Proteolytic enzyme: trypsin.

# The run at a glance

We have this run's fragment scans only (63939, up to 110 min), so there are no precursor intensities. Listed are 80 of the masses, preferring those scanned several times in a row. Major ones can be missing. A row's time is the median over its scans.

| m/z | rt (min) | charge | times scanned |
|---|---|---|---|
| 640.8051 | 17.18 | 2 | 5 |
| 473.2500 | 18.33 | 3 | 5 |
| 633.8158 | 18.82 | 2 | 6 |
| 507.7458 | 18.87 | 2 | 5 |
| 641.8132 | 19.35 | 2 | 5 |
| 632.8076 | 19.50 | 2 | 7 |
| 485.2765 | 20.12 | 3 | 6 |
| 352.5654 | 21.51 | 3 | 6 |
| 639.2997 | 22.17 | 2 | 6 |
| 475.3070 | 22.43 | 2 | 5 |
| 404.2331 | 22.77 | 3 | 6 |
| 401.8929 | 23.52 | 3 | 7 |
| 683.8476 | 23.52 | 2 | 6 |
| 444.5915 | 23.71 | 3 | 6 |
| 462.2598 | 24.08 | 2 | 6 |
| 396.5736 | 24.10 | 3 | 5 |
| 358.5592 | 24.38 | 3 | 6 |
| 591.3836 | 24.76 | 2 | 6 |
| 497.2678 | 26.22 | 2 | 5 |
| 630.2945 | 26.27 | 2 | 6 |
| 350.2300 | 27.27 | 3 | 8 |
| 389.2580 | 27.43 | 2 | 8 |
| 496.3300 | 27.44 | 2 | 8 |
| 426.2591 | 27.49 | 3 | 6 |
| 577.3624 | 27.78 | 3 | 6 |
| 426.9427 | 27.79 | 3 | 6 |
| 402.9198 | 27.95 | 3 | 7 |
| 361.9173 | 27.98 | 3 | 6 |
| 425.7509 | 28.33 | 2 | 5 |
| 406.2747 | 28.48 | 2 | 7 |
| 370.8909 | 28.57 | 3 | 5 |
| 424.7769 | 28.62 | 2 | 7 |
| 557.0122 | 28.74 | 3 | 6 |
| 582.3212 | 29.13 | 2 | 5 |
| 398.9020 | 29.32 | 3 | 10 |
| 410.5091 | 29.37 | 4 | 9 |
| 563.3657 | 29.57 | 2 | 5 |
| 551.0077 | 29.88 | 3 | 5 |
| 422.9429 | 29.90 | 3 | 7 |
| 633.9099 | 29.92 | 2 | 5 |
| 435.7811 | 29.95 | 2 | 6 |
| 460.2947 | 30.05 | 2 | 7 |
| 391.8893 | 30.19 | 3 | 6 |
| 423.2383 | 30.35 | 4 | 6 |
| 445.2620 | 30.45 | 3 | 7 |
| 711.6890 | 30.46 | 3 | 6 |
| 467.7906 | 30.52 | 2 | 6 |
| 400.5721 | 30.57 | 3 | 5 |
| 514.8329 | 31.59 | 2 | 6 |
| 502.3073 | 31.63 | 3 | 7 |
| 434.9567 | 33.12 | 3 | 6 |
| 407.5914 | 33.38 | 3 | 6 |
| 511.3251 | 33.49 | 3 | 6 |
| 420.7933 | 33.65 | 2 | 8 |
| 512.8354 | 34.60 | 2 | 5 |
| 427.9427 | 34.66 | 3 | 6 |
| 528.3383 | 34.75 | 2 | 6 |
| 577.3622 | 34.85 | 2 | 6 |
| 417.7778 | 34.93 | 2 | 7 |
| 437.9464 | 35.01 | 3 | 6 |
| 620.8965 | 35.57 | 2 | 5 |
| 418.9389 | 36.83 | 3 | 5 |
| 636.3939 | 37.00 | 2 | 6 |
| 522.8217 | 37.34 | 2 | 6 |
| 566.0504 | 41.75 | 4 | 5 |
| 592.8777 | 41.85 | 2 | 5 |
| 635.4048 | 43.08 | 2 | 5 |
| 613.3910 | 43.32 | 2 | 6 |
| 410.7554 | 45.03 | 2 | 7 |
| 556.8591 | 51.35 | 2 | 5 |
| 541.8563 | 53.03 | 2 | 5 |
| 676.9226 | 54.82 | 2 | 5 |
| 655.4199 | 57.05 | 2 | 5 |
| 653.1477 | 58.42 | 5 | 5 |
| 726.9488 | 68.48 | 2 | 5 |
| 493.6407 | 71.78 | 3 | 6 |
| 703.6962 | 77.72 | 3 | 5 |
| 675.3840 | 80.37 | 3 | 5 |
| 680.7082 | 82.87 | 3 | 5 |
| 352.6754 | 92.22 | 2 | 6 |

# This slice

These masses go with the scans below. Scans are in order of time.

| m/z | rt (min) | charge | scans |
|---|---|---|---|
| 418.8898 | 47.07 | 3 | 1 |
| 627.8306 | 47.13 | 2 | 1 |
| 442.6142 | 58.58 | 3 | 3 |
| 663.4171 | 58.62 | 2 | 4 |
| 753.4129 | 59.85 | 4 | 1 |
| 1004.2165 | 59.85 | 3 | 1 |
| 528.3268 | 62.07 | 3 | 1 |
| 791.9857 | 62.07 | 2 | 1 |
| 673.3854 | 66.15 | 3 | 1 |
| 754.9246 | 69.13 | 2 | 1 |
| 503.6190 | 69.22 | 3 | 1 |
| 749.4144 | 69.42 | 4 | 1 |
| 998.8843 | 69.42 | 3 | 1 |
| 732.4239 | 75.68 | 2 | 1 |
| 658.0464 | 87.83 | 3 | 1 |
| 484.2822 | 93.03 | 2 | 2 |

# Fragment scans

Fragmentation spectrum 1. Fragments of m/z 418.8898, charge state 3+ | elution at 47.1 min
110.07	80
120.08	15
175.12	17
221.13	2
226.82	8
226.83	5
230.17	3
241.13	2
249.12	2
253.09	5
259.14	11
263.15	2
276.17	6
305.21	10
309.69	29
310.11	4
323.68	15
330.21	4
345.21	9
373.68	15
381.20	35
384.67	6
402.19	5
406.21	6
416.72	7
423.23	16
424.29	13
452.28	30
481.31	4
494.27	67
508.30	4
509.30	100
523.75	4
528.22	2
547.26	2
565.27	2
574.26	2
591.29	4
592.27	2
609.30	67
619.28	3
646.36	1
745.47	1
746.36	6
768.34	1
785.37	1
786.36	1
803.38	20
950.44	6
Peak assignments: 175.12 is y1+ +R, 276.17 is y2+ +T, 423.23 is y3+ +F, 494.27 is y4+ +A, 609.30 is y5+ +D, 746.36 is y6+ +H, 373.68 is y6++, 803.38 is y7+ +G, 402.19 is y7++, 452.28 is b1+ +[TMTpro]-F, 509.30 is b2+ +G, 646.36 is b3+ +H, 323.68 is b3++, 381.20 is b4++ +D, 416.72 is b5++ +A, 259.14 is y2-NH3+, 406.21 is y3-NH3+, 591.29 is y5-H2O+, 592.27 is y5-NH3+, 785.37 is y7-H2O+, 424.29 is a1+, 481.31 is a2+, 221.13 is FT-CO internal, 249.12 is FT internal, 253.09 is HD internal, 310.11 is GHD internal, 110.07 is imm H, 120.08 is imm F, 305.21 is whole tag
Candidate sequences:
1) [TMTpro]-FGHDAFTR	0.99

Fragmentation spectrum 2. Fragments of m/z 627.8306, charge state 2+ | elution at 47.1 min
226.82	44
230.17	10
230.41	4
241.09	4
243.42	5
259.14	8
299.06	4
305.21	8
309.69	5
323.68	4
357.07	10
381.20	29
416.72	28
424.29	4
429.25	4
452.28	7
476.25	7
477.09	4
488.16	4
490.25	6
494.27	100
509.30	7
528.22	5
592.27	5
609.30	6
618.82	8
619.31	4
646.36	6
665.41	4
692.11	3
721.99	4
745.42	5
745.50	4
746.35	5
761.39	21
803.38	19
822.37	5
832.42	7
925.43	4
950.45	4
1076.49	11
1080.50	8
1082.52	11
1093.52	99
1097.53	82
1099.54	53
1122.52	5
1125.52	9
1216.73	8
The same neutral mass as scan 1, in a different charge state and at about the same time. Recurring here: scan 1's b2+, b3+, b4++, b5++, y4+, y5+, y6+ and y7+.
Peak assignments: 494.27 is y4+, 609.30 is y5+ +D, 746.35 is y6+ +H, 803.38 is y7+ +G, 452.28 is b1+ +[TMTpro]-F, 509.30 is b2+ +G, 646.36 is b3+ +H, 761.39 is b4+ +D, 381.20 is b4++, 832.42 is b5+ +A, 416.72 is b5++, 490.25 is b6++ +F, 259.14 is y2-NH3+, 476.25 is y4-H2O+, 592.27 is y5-NH3+, 424.29 is a1+, 618.82 is prec-H2O++, 619.31 is prec-NH3++, 305.21 is whole tag
Candidate sequences:
1) [TMTpro]-FGHDAFTR	0.99

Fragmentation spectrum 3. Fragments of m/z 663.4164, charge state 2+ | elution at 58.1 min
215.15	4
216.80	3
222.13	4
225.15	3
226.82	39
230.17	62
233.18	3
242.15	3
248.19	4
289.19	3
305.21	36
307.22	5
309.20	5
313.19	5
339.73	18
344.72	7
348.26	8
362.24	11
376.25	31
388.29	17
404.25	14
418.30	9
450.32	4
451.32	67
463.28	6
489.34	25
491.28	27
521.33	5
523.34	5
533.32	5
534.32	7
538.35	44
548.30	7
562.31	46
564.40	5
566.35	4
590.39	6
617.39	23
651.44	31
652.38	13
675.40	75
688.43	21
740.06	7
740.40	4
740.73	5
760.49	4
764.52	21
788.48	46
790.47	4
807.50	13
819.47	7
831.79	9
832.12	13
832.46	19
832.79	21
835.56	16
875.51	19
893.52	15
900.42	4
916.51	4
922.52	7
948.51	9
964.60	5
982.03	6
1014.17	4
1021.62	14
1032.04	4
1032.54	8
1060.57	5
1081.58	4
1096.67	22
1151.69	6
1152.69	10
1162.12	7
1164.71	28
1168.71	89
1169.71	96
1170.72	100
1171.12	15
Peak assignments: 451.32 is y1+ +K[TMTpro], 538.35 is y2+ +S, 651.44 is y3+ +L, 764.52 is y4+ +L, 835.56 is y5+ +A, 964.60 is y6+ +E, 362.24 is b1+ +[TMTpro]-G, 491.28 is b2+ +E, 562.31 is b3+ +A, 675.40 is b4+ +L, 788.48 is b5+ +L, 875.51 is b6+ +S, 521.33 is y2-NH3+, 463.28 is a2+, 534.32 is a3+, 760.49 is a5+, 305.21 is whole tag
Candidate sequences:
1) [TMTpro]-GEALLSK[TMTpro]	0.99
Another precursor seems to contribute: [TMTpro]-ALQAMEANK[TMTpro]YDEARK[TMTpro], 4+, precursor 663.37. Ions: 489.34 is b2+, 617.39 is b3+, 688.43 is b4+, 807.50 is y4+, 819.47 is b5+, 922.52 is y5+, 948.51 is b6+

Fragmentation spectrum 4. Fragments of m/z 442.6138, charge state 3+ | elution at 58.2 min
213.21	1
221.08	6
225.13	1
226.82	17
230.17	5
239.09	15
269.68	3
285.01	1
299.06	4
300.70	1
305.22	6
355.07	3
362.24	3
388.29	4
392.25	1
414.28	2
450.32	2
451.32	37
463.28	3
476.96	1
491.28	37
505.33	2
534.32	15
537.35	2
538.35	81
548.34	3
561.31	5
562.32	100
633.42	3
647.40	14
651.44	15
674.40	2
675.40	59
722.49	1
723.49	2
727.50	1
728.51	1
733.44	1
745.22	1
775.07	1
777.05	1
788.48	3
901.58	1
The same neutral mass as scan 3, at another charge and at about the same time. Recurring here: scan 3's b1+, b2+, b3+, b4+, b5+, y1+, y2+ and y3+.
Peak assignments: 451.32 is y1+ +K[TMTpro], 538.35 is y2+ +S, 269.68 is y2++, 651.44 is y3+ +L, 362.24 is b1+ +[TMTpro]-G, 491.28 is b2+ +E, 562.32 is b3+ +A, 675.40 is b4+ +L, 788.48 is b5+ +L, 633.42 is y3-H2O+, 463.28 is a2+, 534.32 is a3+, 647.40 is a4+, 305.22 is whole tag
Candidate sequences:
1) [TMTpro]-GEALLSK[TMTpro]	0.98

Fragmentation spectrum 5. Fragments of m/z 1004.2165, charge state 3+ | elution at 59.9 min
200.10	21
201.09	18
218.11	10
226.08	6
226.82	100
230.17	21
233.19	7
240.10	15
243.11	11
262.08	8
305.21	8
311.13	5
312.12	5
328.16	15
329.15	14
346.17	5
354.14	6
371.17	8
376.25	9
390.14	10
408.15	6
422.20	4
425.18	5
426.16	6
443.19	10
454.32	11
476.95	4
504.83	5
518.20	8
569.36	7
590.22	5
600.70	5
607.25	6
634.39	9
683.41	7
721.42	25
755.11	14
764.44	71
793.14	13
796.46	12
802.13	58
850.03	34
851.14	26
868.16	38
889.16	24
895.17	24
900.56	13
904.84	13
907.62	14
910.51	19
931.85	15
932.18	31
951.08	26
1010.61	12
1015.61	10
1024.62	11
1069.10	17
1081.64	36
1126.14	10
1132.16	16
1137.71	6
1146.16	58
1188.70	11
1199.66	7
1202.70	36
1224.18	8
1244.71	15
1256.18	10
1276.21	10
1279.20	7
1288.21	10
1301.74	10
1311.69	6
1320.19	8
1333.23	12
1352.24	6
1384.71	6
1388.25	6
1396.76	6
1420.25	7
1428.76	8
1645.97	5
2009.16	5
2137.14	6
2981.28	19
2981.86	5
Peak assignments: 218.11 is y2+ +QA, 346.17 is y3+ +Q, 607.25 is y5+ +M[Oxidation]N, 376.25 is b1+ +[TMTpro]-A, 907.62 is b3+ +K[TMTpro]V, 454.32 is b3++, 504.83 is b4++ +T, 1137.71 is b5+ +E, 569.36 is b5++, 850.03 is b7++ +K[TMTpro]E, 900.56 is b8++ +T, 951.08 is b9++ +T, 1024.62 is b10++ +F, 1081.64 is b11++ +N, 1146.16 is b12++ +E, 1202.70 is b13++ +L, 1276.21 is b14++ +M[Oxidation], 1333.23 is b15++ +N, 200.10 is y2-H2O+, 201.09 is y2-NH3+, 328.16 is y3-H2O+, 329.15 is y3-NH3+, 443.19 is y4-NH3+, 590.22 is y5-NH3+, 1015.61 is b10-H2O++, 1388.25 is b16-H2O++, 371.17 is NQQ internal, 390.14 is M[Oxidation]NQ internal, 518.20 is M[Oxidation]NQQ internal, 305.21 is whole tag
Candidate sequences:
1) [TMTpro]-AK[TMTpro]VTEK[TMTpro]ETTFNELM[Oxidation]NQQA	0.99

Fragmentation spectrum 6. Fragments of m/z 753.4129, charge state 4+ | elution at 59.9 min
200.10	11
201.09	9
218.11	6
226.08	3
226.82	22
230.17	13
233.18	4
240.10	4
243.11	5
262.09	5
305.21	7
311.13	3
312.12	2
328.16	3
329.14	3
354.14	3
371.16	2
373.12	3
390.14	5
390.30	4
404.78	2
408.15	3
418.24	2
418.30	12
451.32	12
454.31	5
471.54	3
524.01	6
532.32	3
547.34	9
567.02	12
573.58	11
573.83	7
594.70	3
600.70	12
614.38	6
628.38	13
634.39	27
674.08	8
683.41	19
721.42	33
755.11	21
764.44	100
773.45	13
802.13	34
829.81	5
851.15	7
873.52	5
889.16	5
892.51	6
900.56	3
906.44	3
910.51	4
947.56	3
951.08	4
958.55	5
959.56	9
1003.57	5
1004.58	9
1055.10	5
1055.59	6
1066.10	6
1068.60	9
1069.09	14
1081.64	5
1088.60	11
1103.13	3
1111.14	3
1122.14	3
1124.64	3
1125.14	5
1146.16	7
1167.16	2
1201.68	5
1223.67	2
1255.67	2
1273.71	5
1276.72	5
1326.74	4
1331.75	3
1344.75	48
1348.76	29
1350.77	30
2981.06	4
Same neutral mass as scan 5, at another charge and at about the same time. The peaks in common include scan 5's b3++, b8++, b9++, b11++, b12++ and y2+.
Peak assignments: 218.11 is y2+ +QA, 404.78 is b2++ +[TMTpro]-AK[TMTpro], 454.31 is b3++ +V, 524.01 is b6+++ +TEK[TMTpro], 567.02 is b7+++ +E, 900.56 is b8++ +T, 600.70 is b8+++, 951.08 is b9++ +T, 634.39 is b9+++, 683.41 is b10+++ +F, 1081.64 is b11++ +N, 721.42 is b11+++, 1146.16 is b12++ +E, 764.44 is b12+++, 802.13 is b13+++ +L, 851.15 is b14+++ +M[Oxidation], 889.16 is b15+++ +N, 200.10 is y2-H2O+, 201.09 is y2-NH3+, 328.16 is y3-H2O+, 329.14 is y3-NH3+, 371.16 is NQQ internal, 390.14 is M[Oxidation]NQ internal, 305.21 is whole tag
Candidate sequences:
1) [TMTpro]-AK[TMTpro]VTEK[TMTpro]ETTFNELM[Oxidation]NQQA	0.99

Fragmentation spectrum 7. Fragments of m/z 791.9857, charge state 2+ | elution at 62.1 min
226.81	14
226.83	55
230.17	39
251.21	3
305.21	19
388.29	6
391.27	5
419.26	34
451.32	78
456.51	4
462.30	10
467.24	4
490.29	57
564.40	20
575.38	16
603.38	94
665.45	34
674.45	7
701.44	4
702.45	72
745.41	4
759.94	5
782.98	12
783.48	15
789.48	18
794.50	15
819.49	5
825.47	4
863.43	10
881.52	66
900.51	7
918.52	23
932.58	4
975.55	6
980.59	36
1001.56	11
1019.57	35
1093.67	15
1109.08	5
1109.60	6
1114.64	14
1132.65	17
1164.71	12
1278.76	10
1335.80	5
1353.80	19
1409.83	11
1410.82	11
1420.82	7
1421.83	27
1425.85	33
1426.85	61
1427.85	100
Peak assignments: 451.32 is y1+ +K[TMTpro], 564.40 is y2+ +I, 665.45 is y3+ +T, 794.50 is y4+ +E, 881.52 is y5+ +S, 980.59 is y6+ +V, 1093.67 is y7+ +L, 1164.71 is y8+ +A, 419.26 is b1+ +[TMTpro]-N, 490.29 is b2+ +A, 603.38 is b3+ +L, 702.45 is b4+ +V, 789.48 is b5+ +S, 918.52 is b6+ +E, 1019.57 is b7+ +T, 1132.65 is b8+ +I, 900.51 is b6-H2O+, 1001.56 is b7-H2O+, 1114.64 is b8-H2O+, 391.27 is a1+, 462.30 is a2+, 575.38 is a3+, 674.45 is a4+, 782.98 is prec-H2O++, 783.48 is prec-NH3++, 305.21 is whole tag
Candidate sequences:
1) [TMTpro]-NALVSETIK[TMTpro]	0.99

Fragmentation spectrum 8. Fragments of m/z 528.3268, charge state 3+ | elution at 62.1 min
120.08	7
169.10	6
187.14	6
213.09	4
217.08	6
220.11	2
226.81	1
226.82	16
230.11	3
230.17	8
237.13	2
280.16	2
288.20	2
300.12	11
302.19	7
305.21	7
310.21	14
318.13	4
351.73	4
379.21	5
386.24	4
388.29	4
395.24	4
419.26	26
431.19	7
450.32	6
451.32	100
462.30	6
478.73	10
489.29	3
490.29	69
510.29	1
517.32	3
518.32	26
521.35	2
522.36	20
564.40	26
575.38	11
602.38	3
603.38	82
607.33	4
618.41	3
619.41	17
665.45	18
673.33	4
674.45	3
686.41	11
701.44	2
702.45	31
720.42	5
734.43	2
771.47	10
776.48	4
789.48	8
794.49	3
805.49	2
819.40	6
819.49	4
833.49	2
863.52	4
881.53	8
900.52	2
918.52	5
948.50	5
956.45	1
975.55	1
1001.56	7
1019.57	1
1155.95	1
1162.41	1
Same neutral mass as scan 7, at another charge and at about the same time. Shared peaks include that scan's b5+, b6+, b7+, y1+, y2+, y3+, y4+ and y5+.
Peak assignments: 451.32 is y1+ +K[TMTpro], 564.40 is y2+ +I, 665.45 is y3+ +T, 794.49 is y4+ +E, 881.53 is y5+ +S, 419.26 is b1+ +[TMTpro]-N, 490.29 is b2+ +A, 603.38 is b3+ +L, 702.45 is b4+ +V, 789.48 is b5+ +S, 918.52 is b6+ +E, 1019.57 is b7+ +T, 776.48 is y4-H2O+, 863.52 is y5-H2O+, 771.47 is b5-H2O+, 900.52 is b6-H2O+, 1001.56 is b7-H2O+, 462.30 is a2+, 575.38 is a3+, 674.45 is a4+, 217.08 is SE internal, 300.12 is SET-H2O internal, 318.13 is SET internal, 305.21 is whole tag
Candidate sequences:
1) [TMTpro]-NALVSETIK[TMTpro]	0.99

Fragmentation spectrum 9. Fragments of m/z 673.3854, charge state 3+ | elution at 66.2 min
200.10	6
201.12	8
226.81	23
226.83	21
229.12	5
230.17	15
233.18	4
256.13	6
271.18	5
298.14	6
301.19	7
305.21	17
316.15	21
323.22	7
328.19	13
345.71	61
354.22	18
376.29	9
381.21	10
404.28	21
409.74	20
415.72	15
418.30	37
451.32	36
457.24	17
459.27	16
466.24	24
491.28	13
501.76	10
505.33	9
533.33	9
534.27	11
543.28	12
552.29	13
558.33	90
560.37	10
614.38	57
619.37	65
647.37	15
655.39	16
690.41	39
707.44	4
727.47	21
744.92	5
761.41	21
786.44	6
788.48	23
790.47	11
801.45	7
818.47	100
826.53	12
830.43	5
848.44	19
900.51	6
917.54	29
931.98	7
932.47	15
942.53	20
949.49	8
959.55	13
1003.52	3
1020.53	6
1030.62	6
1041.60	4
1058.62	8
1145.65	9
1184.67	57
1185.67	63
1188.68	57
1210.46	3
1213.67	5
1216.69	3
Peak assignments: 451.32 is y1+ +K[TMTpro], 614.38 is y2+ +Y, 727.47 is y3+ +L, 826.53 is y4+ +V, 418.30 is b1+ +[TMTpro]-I, 533.33 is b2+ +D, 647.37 is b3+ +N, 761.41 is b4+ +N, 848.44 is b5+ +S, 949.49 is b6+ +T, 1020.53 is b7+ +A, 830.43 is b5-H2O+, 932.47 is b6-NH3+, 505.33 is a2+, 619.37 is a3+, 305.21 is whole tag
Candidate sequences:
1) [TMTpro]-IDNNSTATAVLYK[TMTpro]	0.99
Another precursor seems to contribute: [TMTpro]-VGVLDGNVIR, 2+, precursor 673.41. Ions: 558.33 is y5+, 560.37 is b3+, 786.44 is y7+, 788.48 is b5+, 942.53 is y9+, 959.55 is b7+, 1058.62 is b8+

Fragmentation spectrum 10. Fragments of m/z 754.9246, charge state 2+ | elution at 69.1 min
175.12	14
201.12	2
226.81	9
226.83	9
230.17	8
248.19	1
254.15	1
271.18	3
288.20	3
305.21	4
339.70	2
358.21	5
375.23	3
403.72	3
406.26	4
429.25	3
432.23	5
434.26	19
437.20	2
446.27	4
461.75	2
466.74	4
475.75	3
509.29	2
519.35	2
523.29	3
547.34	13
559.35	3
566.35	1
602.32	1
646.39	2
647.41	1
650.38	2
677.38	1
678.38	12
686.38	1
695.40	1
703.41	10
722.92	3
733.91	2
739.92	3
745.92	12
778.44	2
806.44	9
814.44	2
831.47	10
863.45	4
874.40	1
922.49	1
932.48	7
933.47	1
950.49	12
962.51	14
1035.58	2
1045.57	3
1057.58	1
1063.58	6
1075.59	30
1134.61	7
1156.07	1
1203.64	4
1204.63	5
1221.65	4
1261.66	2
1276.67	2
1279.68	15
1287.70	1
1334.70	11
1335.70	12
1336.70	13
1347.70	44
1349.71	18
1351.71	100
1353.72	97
Peak assignments: 175.12 is y1+ +R, 288.20 is y2+ +L, 375.23 is y3+ +S, 446.27 is y4+ +A, 559.35 is y5+ +L, 646.39 is y6+ +S, 703.41 is y7+ +G, 831.47 is y8+ +Q, 962.51 is y9+ +M, 1075.59 is y10+ +L, 434.26 is b1+ +[TMTpro]-E, 547.34 is b2+ +L, 678.38 is b3+ +M, 806.44 is b4+ +Q, 863.45 is b5+ +G, 950.49 is b6+ +S, 1063.58 is b7+ +L, 1134.61 is b8+ +A, 1221.65 is b9+ +S, 271.18 is y2-NH3+, 358.21 is y3-NH3+, 429.25 is y4-NH3+, 686.38 is y7-NH3+, 814.44 is y8-NH3+, 1057.58 is y10-H2O+, 932.48 is b6-H2O+, 933.47 is b6-NH3+, 1045.57 is b7-H2O+, 1203.64 is b9-H2O+, 406.26 is a1+, 519.35 is a2+, 650.38 is a3+, 778.44 is a4+, 1035.58 is a7+, 745.92 is prec-H2O++, 305.21 is whole tag, 1204.63 is b9-H2O+ 13C
Candidate sequences:
1) [TMTpro]-ELMQGSLASLR	0.99

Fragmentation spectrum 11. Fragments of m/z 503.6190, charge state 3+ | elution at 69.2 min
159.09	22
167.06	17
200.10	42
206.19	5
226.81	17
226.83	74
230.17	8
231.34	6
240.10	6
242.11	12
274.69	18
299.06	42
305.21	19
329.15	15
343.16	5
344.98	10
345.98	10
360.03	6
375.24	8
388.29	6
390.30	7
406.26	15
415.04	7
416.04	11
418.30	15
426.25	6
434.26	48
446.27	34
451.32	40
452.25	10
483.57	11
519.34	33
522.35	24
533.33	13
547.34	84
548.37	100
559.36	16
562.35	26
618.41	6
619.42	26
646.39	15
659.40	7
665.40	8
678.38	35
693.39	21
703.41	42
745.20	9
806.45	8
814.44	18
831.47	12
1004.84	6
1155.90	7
The same neutral mass as scan 10, in a different charge state and at about the same time. The peaks in common include scan 10's b2+, b3+, y3+, y4+, y5+, y6+, y7+ and y8+.
Peak assignments: 375.24 is y3+ +SLR, 446.27 is y4+ +A, 559.36 is y5+ +L, 646.39 is y6+ +S, 703.41 is y7+ +G, 831.47 is y8+ +Q, 434.26 is b1+ +[TMTpro]-E, 547.34 is b2+ +L, 678.38 is b3+ +M, 814.44 is y8-NH3+, 406.26 is a1+, 519.34 is a2+, 305.21 is whole tag
Candidate sequences:
1) [TMTpro]-ELMQGSLASLR	0.99

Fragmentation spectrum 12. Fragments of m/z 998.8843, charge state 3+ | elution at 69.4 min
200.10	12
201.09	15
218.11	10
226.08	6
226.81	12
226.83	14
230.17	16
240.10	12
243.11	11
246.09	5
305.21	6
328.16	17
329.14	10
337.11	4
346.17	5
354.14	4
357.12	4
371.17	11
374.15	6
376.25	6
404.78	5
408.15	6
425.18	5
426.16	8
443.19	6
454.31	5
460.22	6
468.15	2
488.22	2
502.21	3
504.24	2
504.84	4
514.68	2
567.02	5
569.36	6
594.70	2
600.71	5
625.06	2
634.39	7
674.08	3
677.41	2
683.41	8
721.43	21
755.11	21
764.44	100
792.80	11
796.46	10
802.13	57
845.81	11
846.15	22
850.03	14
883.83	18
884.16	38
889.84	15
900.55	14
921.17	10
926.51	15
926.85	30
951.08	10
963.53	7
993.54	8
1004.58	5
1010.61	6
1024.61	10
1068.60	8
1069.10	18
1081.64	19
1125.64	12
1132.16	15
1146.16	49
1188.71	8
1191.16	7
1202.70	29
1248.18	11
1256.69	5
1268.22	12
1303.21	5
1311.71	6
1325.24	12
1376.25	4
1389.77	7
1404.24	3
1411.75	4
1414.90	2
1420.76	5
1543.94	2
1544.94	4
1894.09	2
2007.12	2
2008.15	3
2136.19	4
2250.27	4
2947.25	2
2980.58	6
Compared with scan 6, the neutral mass is about 15.99 Da lighter. Recurring here: that scan's b2++, b3++, b8++, b9++, b11++, b12++ and y2+.
Peak assignments: 218.11 is y2+ +QA, 346.17 is y3+ +Q, 460.22 is y4+ +N, 376.25 is b1+ +[TMTpro]-A, 404.78 is b2++ +K[TMTpro], 454.31 is b3++ +V, 504.84 is b4++ +T, 569.36 is b5++ +E, 850.03 is b7++ +K[TMTpro]E, 900.55 is b8++ +T, 951.08 is b9++ +T, 1024.61 is b10++ +F, 1081.64 is b11++ +N, 1146.16 is b12++ +E, 1202.70 is b13++ +L, 1268.22 is b14++ +M, 1325.24 is b15++ +N, 200.10 is y2-H2O+, 201.09 is y2-NH3+, 328.16 is y3-H2O+, 329.14 is y3-NH3+, 443.19 is y4-NH3+, 371.17 is NQQ internal, 374.15 is MNQ internal, 488.22 is NELM internal, 502.21 is MNQQ internal, 504.24 is FNEL internal, 305.21 is whole tag
Candidate sequences:
1) [TMTpro]-AK[TMTpro]VTEK[TMTpro]ETTFNELMNQQA	0.99

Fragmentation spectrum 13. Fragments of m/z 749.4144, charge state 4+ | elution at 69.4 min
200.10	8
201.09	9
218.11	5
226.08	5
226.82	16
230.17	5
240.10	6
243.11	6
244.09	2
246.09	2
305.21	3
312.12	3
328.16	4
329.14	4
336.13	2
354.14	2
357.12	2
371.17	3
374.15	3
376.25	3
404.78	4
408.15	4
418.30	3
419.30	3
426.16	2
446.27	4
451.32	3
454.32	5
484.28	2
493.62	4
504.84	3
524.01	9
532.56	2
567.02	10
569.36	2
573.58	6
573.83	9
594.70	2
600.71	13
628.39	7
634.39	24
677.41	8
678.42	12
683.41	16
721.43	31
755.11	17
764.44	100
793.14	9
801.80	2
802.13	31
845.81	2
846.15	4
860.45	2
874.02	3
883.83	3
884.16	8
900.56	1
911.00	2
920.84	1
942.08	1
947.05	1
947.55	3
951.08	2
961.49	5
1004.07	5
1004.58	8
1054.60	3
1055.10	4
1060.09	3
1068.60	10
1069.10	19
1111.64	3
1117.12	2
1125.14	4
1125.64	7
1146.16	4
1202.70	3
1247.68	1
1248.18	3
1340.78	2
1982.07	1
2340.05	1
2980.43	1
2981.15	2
The same neutral mass as scan 12, at another charge and at about the same time. The peaks in common include scan 12's b3++, b4++, b5++, b8++, b9++, b12++, b13++ and y2+.
Peak assignments: 218.11 is y2+ +QA, 376.25 is b1+ +[TMTpro]-A, 404.78 is b2++ +K[TMTpro], 454.32 is b3++ +V, 504.84 is b4++ +T, 569.36 is b5++ +E, 524.01 is b6+++ +K[TMTpro], 567.02 is b7+++ +E, 900.56 is b8++ +T, 600.71 is b8+++, 951.08 is b9++ +T, 634.39 is b9+++, 683.41 is b10+++ +F, 721.43 is b11+++ +N, 1146.16 is b12++ +E, 764.44 is b12+++, 1202.70 is b13++ +L, 802.13 is b13+++, 845.81 is b14+++ +M, 883.83 is b15+++ +N, 200.10 is y2-H2O+, 201.09 is y2-NH3+, 328.16 is y3-H2O+, 329.14 is y3-NH3+, 942.08 is b9-H2O++, 226.08 is NE-H2O internal, 243.11 is NQ internal, 244.09 is NE internal, 246.09 is MN internal, 371.17 is NQQ internal, 374.15 is MNQ internal, 305.21 is whole tag, 846.15 is b14+++ 13C, 884.16 is b15+++ 13C
Candidate sequences:
1) [TMTpro]-AK[TMTpro]VTEK[TMTpro]ETTFNELMNQQA	0.99

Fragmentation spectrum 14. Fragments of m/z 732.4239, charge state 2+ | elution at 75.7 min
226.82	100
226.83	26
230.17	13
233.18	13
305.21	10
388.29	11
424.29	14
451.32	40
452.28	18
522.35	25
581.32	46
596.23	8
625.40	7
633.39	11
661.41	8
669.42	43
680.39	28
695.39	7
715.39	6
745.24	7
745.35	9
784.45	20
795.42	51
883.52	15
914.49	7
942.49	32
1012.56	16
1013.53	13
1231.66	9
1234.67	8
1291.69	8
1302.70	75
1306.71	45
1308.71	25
Peak assignments: 451.32 is y1+ +K[TMTpro], 522.35 is y2+ +A, 669.42 is y3+ +F, 784.45 is y4+ +D, 883.52 is y5+ +V, 1012.56 is y6+ +E, 452.28 is b1+ +[TMTpro]-F, 581.32 is b2+ +E, 680.39 is b3+ +V, 795.42 is b4+ +D, 942.49 is b5+ +F, 1013.53 is b6+ +A, 424.29 is a1+, 914.49 is a5+, 305.21 is whole tag
Candidate sequences:
1) [TMTpro]-FEVDFAK[TMTpro]	0.99

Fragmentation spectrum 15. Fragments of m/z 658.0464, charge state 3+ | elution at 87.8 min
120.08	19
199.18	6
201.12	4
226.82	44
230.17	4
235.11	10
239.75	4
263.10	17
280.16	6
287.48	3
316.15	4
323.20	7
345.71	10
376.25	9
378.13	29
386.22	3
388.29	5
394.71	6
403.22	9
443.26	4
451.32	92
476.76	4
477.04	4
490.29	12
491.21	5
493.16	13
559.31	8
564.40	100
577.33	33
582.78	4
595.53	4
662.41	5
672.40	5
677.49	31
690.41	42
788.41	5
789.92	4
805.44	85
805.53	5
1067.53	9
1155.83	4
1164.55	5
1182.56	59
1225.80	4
Peak assignments: 451.32 is y1+ +K[TMTpro], 564.40 is y2+ +L, 677.49 is y3+ +L, 376.25 is b1+ +[TMTpro]-A, 490.29 is b2+ +N, 577.33 is b3+ +S, 690.41 is b4+ +L, 805.44 is b5+ +D, 1067.53 is b7+ +FD, 1182.56 is b8+ +D, 559.31 is b3-H2O+, 672.40 is b4-H2O+, 788.41 is b5-NH3+, 1164.55 is b8-H2O+, 662.41 is a4+, 201.12 is SL internal, 235.11 is DF-CO internal, 263.10 is DF internal, 316.15 is SLD internal, 378.13 is DFD internal, 491.21 is LDFD internal, 493.16 is DFDD internal, 120.08 is imm F
Candidate sequences:
1) [TMTpro]-ANSLDFDDLLLK[TMTpro]	0.99

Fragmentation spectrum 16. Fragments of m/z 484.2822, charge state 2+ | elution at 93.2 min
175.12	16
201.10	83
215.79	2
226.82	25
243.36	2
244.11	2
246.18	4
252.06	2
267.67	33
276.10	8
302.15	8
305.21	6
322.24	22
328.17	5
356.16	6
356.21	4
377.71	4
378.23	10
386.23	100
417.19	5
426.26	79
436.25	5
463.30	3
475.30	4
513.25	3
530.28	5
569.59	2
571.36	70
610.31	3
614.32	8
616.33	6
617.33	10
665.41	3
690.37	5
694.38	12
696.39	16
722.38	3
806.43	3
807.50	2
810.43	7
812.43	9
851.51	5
Peak assignments: no assignments
Candidate sequences: not identified

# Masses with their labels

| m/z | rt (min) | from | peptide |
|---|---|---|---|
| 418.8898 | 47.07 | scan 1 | [TMTpro]-FGHDAFTR |
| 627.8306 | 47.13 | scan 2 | [TMTpro]-FGHDAFTR |
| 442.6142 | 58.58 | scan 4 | [TMTpro]-GEALLSK[TMTpro] |
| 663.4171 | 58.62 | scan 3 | [TMTpro]-GEALLSK[TMTpro] |
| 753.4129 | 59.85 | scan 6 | [TMTpro]-AK[TMTpro]VTEK[TMTpro]ETTFNELM[Oxidation]NQQA |
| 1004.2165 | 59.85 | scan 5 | [TMTpro]-AK[TMTpro]VTEK[TMTpro]ETTFNELM[Oxidation]NQQA |
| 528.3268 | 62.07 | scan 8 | [TMTpro]-NALVSETIK[TMTpro] |
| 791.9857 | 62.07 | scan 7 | [TMTpro]-NALVSETIK[TMTpro] |
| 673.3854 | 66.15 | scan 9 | [TMTpro]-IDNNSTATAVLYK[TMTpro] |
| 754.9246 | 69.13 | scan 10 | [TMTpro]-ELMQGSLASLR |
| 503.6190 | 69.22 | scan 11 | [TMTpro]-ELMQGSLASLR |
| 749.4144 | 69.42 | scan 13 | [TMTpro]-AK[TMTpro]VTEK[TMTpro]ETTFNELMNQQA |
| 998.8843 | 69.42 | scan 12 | [TMTpro]-AK[TMTpro]VTEK[TMTpro]ETTFNELMNQQA |
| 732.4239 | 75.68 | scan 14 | [TMTpro]-FEVDFAK[TMTpro] |
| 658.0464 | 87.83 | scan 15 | [TMTpro]-ANSLDFDDLLLK[TMTpro] |
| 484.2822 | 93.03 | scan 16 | unlabelled |